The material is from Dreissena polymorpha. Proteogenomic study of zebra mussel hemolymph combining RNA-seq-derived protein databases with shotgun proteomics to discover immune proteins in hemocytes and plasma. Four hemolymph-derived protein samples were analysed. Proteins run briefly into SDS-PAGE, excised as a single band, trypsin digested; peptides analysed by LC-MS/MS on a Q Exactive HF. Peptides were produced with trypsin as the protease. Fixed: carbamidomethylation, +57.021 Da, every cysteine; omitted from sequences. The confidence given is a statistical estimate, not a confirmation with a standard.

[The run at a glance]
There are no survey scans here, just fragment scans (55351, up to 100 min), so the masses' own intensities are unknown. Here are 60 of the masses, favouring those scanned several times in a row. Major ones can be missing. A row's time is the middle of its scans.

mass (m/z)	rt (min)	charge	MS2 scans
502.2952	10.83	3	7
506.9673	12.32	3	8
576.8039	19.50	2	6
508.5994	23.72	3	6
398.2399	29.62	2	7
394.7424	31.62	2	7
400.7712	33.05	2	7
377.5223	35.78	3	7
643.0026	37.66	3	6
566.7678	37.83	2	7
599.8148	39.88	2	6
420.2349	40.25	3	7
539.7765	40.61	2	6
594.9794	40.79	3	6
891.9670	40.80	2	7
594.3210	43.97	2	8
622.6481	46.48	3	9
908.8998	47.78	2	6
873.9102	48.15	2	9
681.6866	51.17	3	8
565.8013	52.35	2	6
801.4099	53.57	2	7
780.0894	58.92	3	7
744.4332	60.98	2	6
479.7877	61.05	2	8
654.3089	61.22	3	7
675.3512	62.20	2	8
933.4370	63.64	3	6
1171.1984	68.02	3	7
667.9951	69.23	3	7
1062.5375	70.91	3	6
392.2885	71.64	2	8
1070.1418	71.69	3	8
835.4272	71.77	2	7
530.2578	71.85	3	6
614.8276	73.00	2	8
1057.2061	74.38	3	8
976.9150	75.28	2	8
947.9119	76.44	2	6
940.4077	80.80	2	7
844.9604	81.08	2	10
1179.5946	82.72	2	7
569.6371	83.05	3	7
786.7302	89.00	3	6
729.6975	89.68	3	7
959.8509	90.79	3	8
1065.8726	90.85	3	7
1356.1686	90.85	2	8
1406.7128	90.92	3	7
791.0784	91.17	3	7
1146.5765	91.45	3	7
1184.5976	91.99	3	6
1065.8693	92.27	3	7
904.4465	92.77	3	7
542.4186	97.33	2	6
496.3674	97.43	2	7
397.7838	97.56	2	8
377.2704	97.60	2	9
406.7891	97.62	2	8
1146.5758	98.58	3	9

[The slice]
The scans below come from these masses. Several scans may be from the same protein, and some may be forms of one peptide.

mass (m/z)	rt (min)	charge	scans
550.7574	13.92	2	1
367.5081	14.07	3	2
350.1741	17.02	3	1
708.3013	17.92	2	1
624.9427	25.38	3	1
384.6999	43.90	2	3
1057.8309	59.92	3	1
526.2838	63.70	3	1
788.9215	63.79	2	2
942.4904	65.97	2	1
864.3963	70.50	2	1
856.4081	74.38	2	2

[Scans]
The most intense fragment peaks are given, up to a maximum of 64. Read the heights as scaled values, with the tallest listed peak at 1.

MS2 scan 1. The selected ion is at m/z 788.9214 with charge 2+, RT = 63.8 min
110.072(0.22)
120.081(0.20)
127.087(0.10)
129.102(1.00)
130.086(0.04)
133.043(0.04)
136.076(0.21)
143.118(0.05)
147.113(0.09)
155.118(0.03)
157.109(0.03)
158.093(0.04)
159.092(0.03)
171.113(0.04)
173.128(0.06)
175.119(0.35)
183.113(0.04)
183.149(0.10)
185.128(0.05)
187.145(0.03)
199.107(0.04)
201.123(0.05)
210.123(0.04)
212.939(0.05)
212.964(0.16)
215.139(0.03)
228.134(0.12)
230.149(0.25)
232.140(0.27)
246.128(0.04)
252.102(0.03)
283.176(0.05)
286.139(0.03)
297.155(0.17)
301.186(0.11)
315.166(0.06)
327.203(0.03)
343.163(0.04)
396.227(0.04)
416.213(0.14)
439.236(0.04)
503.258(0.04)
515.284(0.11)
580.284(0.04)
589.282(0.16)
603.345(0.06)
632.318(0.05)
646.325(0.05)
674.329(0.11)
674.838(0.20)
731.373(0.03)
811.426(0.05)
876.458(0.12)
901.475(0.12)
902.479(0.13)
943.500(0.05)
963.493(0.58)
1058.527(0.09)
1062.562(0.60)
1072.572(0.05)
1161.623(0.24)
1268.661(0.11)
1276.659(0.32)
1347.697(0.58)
Top hit: TKADVVSCLSEIVR
How sure: 0.99
Annotation:
- immonium C(cam), 133.043
- y1-H2O, 157.109
- y1-NH3, 158.093
- int(LS-CO), 173.128
- y1, 175.119
- int(LS-H2O), 183.113
- int(LS), 201.123
- b2, 230.149
- b3-H2O, 283.176
- int(ADV), 286.139
- b3, 301.186
- int(KAD), 315.166
- b4, 416.213
- b5, 515.284
- y5, 603.345
- y7, 876.458
- y8, 963.493
- y9, 1062.562
- y10, 1161.623
- y11, 1276.659
- y12, 1347.697

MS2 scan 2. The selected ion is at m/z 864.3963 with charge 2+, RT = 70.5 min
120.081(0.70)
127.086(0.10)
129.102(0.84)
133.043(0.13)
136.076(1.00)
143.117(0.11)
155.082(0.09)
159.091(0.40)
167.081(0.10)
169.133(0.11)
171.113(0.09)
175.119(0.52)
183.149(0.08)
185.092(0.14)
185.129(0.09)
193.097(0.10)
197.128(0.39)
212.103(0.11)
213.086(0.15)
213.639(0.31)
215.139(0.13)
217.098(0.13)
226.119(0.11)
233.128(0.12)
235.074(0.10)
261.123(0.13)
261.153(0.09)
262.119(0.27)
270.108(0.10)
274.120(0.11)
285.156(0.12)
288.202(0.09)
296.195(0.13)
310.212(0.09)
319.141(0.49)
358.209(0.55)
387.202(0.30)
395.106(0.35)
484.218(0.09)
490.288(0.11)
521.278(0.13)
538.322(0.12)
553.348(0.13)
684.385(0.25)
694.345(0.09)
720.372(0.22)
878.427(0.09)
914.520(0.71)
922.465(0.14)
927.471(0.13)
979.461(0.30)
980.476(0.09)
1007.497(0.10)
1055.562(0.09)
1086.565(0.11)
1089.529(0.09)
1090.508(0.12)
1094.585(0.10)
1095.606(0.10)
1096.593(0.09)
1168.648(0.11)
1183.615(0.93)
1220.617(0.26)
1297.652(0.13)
Top hit: M[Oxidation]SCLLQTLEDYPNK
How sure: 0.90
Annotation:
- y1-H2O, 129.102
- immonium C(cam), 133.043
- immonium Y, 136.076
- b2, 235.074
- y2, 261.153
- y3, 358.209
- b3, 395.106
- y4, 521.278
- y7, 878.427
- y9-H2O, 1089.529
- y9-NH3, 1090.508
- y10, 1220.617
Likely also present: VGYETINSSDDQILKQDMPPALR (3+, m/z 864.10): y1 175.119, y2 288.202, y5 553.348, y6 684.385, y8 927.471, y9 1055.562, y10 1168.648

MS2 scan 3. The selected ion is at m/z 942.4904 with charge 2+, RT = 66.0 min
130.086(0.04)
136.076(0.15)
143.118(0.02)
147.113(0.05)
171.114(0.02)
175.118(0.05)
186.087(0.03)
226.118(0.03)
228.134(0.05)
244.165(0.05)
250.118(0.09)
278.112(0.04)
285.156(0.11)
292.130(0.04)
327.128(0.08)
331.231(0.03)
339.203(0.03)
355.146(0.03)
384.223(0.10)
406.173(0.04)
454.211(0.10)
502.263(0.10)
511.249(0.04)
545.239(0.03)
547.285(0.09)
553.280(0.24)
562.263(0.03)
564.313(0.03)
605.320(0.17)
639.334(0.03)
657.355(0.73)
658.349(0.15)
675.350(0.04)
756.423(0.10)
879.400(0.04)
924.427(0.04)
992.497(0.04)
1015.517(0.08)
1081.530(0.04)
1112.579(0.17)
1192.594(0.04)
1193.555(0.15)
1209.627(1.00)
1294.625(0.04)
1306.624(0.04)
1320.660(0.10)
Top hit: VGINYQPPCVVPGGDLAK
How sure: 0.99
Annotation:
- y1-NH3, 130.086
- immonium Y, 136.076
- int(GI-CO), 143.118
- y1, 147.113
- int(GI), 171.114
- int(QP), 226.118
- int(IN), 228.134
- int(NY-CO), 250.118
- int(NY), 278.112
- int(GIN), 285.156
- int(YQ), 292.130
- int(PGGD), 327.128
- y3, 331.231
- b4, 384.223
- int(NYQ), 406.173
- int(PPCV), 454.211
- int(PGGDLA), 511.249
- b5, 547.285
- int(PPCVV), 553.280
- y12++, 605.320
- y7, 657.355
- b6, 675.350
- y8, 756.423
- y10, 1015.517
- y11, 1112.579
- y12-NH3, 1192.594
- y12, 1209.627
- y13-NH3, 1320.660

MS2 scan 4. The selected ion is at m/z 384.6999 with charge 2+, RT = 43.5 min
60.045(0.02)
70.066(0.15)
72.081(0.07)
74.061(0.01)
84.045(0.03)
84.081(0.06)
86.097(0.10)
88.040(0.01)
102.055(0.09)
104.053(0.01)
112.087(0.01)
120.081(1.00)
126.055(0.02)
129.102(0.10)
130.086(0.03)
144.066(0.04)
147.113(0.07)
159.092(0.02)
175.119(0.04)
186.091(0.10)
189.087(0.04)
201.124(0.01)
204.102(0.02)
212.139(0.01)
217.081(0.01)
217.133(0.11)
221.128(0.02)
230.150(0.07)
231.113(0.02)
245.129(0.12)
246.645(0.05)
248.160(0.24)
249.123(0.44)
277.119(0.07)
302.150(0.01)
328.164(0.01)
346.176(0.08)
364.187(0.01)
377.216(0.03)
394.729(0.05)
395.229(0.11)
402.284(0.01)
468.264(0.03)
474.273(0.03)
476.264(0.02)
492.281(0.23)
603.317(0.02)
Top hit: none found

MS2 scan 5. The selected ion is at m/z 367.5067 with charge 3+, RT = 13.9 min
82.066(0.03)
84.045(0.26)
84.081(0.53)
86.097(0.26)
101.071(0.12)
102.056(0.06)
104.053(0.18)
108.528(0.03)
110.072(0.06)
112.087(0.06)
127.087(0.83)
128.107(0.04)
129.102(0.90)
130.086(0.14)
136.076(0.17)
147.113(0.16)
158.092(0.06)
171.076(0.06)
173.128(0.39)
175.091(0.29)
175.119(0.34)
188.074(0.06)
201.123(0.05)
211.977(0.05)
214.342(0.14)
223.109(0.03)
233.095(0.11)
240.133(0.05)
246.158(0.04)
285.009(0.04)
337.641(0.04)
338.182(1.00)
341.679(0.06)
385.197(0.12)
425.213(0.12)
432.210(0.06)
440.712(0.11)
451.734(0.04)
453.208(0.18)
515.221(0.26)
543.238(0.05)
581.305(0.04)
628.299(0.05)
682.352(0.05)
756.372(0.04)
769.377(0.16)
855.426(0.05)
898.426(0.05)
Top hit: AMESTKDYR
How sure: 0.99
Annotation:
- immonium E-H2O, 84.045
- immonium K-NH3, 84.081
- immonium E, 102.056
- immonium M, 104.053
- immonium R-NH3, 112.087
- immonium Y, 136.076
- y1-NH3, 158.092
- a2, 175.091
- y1, 175.119
- y2, 338.182
- y5++, 341.679
- y6++, 385.197
- int(STKD), 432.210
- y7-H2O++, 440.712
- y3, 453.208
- y4, 581.305
- y5, 682.352
- y6, 769.377
- y7, 898.426

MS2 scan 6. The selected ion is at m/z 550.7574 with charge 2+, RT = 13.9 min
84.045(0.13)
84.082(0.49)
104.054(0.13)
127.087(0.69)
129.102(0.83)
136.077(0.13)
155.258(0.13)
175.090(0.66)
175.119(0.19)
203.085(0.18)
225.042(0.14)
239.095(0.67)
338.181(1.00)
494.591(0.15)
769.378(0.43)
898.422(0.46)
Same neutral mass as scan 5, at another charge and at about the same time. Shared peaks include scan 5's y1, y2, y6 and y7.
Top hit: AMESTKDYR
How sure: 0.99
Annotation:
- immonium E-H2O, 84.045
- immonium K-NH3, 84.082
- immonium M, 104.054
- immonium Y, 136.077
- a2, 175.090
- y1, 175.119
- b2, 203.085
- y2, 338.181
- y6, 769.378
- y7, 898.422

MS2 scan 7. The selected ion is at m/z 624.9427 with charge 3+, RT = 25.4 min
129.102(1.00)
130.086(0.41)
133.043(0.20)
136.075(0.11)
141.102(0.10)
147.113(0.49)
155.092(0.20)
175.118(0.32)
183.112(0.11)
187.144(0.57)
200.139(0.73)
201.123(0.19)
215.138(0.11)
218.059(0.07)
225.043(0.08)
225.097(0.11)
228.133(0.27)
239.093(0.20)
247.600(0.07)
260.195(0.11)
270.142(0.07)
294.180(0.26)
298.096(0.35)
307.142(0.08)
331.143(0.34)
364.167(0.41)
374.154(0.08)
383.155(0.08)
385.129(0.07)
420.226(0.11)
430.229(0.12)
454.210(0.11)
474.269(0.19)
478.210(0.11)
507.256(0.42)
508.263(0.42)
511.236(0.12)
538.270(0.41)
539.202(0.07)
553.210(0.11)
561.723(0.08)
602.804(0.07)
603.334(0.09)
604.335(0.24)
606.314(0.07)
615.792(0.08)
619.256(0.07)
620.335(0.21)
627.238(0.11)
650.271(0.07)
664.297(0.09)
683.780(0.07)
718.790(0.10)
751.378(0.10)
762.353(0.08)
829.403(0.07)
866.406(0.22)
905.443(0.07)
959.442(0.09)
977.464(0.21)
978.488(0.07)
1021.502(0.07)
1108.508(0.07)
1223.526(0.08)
Top hit: HCSHKDNQDMLSCLK
How sure: 0.99
Annotation:
- y1-H2O, 129.102
- y1-NH3, 130.086
- immonium C(cam), 133.043
- y1, 147.113
- y2, 260.195
- b2, 298.096
- b6-H2O++, 374.154
- b6++, 383.155
- b3, 385.129
- y3, 420.226
- y4, 507.256
- b9-NH3++, 553.210
- b9++, 561.723
- precursor-NH3+++, 619.256
- y5, 620.335
- b10++, 627.238
- b5, 650.271
- b11++, 683.780
- b12-NH3++, 718.790
- y6, 751.378
- y7, 866.406
- y9, 1108.508
- y10, 1223.526

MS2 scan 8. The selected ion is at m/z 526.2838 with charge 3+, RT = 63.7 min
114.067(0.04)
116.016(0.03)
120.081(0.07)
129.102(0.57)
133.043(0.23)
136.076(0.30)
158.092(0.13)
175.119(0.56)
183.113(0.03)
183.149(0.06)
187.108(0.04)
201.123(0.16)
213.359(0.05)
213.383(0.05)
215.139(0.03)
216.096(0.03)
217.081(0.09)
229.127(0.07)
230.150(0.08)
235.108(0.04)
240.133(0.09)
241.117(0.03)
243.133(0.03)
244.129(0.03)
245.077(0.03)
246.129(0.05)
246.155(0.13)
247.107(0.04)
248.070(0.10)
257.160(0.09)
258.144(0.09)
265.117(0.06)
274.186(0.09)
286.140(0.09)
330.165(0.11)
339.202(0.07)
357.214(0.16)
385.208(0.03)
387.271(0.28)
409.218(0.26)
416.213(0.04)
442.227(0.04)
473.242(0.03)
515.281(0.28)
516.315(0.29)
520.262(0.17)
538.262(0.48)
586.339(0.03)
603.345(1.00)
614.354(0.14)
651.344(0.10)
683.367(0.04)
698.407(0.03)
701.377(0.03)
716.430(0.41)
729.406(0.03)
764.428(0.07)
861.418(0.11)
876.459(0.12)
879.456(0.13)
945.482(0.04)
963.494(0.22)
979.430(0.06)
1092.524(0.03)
Same neutral mass as scan 1, at another charge and at about the same time. The peaks in common include that scan's b2, b4, b5, y1, y5, y7 and y8.
Top hit: TKADVVSCLSEIVR
How sure: 0.98
Annotation:
- immonium C(cam), 133.043
- y1-NH3, 158.092
- y1, 175.119
- int(LS-H2O), 183.113
- int(VS), 187.108
- int(LS), 201.123
- int(EI-CO), 215.139
- int(SE), 217.081
- b2, 230.150
- int(EI), 243.133
- int(SC), 248.070
- y2-NH3, 257.160
- b5++, 258.144
- y2, 274.186
- int(ADV), 286.140
- int(LSE), 330.165
- int(ADVV), 385.208
- y3, 387.271
- b4, 416.213
- y8-H2O++, 473.242
- b5, 515.281
- y4, 516.315
- y5, 603.345
- b6, 614.354
- b7-H2O, 683.367
- b7, 701.377
- y6, 716.430
- b8, 861.418
- y7, 876.459
- y8-H2O, 945.482
- y8, 963.494

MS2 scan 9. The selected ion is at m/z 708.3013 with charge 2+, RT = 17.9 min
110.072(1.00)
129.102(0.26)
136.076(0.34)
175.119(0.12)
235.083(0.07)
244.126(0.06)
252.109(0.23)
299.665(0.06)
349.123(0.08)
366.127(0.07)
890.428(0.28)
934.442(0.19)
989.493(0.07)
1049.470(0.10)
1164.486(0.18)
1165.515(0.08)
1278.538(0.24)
Top hit: HNDDGQATECLR
How sure: 0.90
Annotation:
- immonium H, 110.072
- y1, 175.119
- b2-NH3, 235.083
- b2, 252.109
- b3-H2O, 349.123
- y8, 934.442
- y9, 1049.470
- y10, 1164.486
- y11, 1278.538

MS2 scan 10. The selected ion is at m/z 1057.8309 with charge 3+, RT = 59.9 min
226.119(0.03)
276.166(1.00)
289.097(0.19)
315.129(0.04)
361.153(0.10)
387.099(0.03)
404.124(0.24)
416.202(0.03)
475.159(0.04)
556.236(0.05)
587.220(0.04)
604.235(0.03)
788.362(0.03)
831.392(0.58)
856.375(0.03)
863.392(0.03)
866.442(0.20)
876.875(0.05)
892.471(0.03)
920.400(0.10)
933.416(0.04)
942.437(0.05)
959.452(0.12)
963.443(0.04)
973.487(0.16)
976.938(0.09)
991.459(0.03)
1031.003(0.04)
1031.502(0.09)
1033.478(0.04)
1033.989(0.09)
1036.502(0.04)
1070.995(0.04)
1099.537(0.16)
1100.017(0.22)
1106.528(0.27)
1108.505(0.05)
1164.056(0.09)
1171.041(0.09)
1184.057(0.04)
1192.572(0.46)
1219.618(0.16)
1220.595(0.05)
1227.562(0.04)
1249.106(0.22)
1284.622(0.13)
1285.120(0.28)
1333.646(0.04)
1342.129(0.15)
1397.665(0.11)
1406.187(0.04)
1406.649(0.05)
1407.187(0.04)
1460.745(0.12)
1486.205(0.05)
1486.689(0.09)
Top hit: SLCQDALGEHDVDRDQLLFQPQNTDTR
How sure: 0.99
Annotation:
- int(QP), 226.119
- y2, 276.166
- int(CQ), 289.097
- int(QDA), 315.129
- b3, 361.153
- int(CQD), 404.124
- y7++, 416.202
- int(CQDA), 475.159
- b10++, 556.236
- b5-NH3, 587.220
- b5, 604.235
- b7, 788.362
- y7, 831.392
- b15++, 856.375
- y14++, 866.442
- b16++, 920.400
- y8-NH3, 942.437
- y8, 959.452
- y16++, 973.487
- b17++, 976.938
- y17++, 1031.003
- y17++ M+1, 1031.502
- b18++, 1033.478
- b18++ M+1, 1033.989
- y18++, 1099.537
- y9, 1106.528
- y19++, 1164.056
- b20++, 1171.041
- y20-NH3++, 1184.057
- y20++, 1192.572
- y10, 1219.618
- y21++, 1249.106
- y22++, 1284.622
- y22++ M+1, 1285.120
- y23-NH3++, 1333.646
- y23++, 1342.129
- y24-NH3++, 1397.665
- y24++, 1406.187
- y12, 1460.745
- y25++, 1486.205

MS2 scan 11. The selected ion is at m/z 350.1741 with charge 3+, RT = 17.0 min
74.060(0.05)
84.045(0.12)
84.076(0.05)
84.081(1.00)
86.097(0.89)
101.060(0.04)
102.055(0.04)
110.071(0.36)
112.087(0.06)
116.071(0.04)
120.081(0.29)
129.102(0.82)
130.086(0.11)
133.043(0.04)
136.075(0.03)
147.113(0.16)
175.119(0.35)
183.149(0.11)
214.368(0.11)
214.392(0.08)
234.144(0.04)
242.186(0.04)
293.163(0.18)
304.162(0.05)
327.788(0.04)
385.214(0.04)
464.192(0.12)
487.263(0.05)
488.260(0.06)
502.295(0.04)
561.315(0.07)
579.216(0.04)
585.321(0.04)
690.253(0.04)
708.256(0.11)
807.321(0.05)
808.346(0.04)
Top hit: LKVEDCER
How sure: 0.99
Annotation:
- immonium E-H2O, 84.045
- immonium K-NH3, 84.081
- immonium L/I, 86.097
- immonium E, 102.055
- immonium R-NH3, 112.087
- immonium C(cam), 133.043
- y1, 175.119
- b2, 242.186
- b5++, 293.163
- y2, 304.162
- y3, 464.192
- y4, 579.216
- b5, 585.321
- y5-H2O, 690.253
- y5, 708.256
- y6, 807.321

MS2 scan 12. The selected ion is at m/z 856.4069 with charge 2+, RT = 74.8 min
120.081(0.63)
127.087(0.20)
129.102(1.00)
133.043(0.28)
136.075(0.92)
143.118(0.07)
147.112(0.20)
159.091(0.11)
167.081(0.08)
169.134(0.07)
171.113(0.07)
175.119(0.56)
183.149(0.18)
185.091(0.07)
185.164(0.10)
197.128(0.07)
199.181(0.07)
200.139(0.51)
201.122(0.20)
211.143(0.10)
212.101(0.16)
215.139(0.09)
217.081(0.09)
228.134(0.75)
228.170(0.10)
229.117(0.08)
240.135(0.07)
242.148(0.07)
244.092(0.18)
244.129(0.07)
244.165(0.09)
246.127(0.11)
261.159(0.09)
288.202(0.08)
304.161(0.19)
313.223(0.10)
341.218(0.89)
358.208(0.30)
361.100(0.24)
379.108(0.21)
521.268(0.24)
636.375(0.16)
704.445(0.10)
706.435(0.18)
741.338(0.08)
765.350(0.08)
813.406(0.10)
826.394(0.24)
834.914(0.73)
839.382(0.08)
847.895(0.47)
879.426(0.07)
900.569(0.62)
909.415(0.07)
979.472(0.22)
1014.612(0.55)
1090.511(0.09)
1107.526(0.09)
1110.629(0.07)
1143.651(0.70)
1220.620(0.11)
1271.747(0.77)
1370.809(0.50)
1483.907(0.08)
Relative to scan 2, this peptide measures about 15.98 Da lighter. Recurring here: scan 2's y2, y3, y4 and y10.
Top hit: MSCLLQTLEDYPNK
How sure: 0.99
Annotation:
- y1-H2O, 129.102
- immonium C(cam), 133.043
- immonium Y, 136.075
- y1, 147.112
- y2-NH3, 244.129
- y2, 261.159
- y3, 358.208
- b3-H2O, 361.100
- b3, 379.108
- y4, 521.268
- y6, 765.350
- precursor-NH3++, 847.895
- y8, 979.472
- y9-NH3, 1090.511
- y9, 1107.526
- y10, 1220.620

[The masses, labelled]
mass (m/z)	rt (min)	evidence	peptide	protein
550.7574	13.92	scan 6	AMESTKDYR	Golgi apparatus protein 1 (A0A9D4E750)
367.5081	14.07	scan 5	AMESTKDYR	Golgi apparatus protein 1 (A0A9D4E750)
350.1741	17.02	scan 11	LKVEDCER	Guanine nucleotide exchange factor VAV2 (A0A9D4F6F7)
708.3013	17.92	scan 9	HNDDGQATECLR	Golgi apparatus protein 1 (A0A9D4E750)
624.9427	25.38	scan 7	HCSHKDNQDMLSCLK	Golgi apparatus protein 1 (A0A9D4E750)
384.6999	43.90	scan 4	unknown	-
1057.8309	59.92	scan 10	SLCQDALGEHDVDRDQLLFQPQNTDTR	Golgi apparatus protein 1 (A0A9D4E750)
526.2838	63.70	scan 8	TKADVVSCLSEIVR	Golgi apparatus protein 1 (A0A9D4E750)
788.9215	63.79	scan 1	TKADVVSCLSEIVR	Golgi apparatus protein 1 (A0A9D4E750)
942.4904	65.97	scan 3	VGINYQPPCVVPGGDLAK	a variant or close relative of Tubulin alpha chain (A0A9D4DCY5)
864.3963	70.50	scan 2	M[Oxidation]SCLLQTLEDYPNK	Golgi apparatus protein 1 (A0A9D4E750)
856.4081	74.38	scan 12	MSCLLQTLEDYPNK	Golgi apparatus protein 1 (A0A9D4E750)

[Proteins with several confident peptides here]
- Scans 1, 2, 5, 6, 7, 8, 9, 10 and 12: 6 peptides of Golgi apparatus protein 1 (DPMN_176565, A0A9D4E750). These scans cover residues 663-676, 728-739, 780-794, 814-822, 904-930 and 994-1007 of its 1083 residues.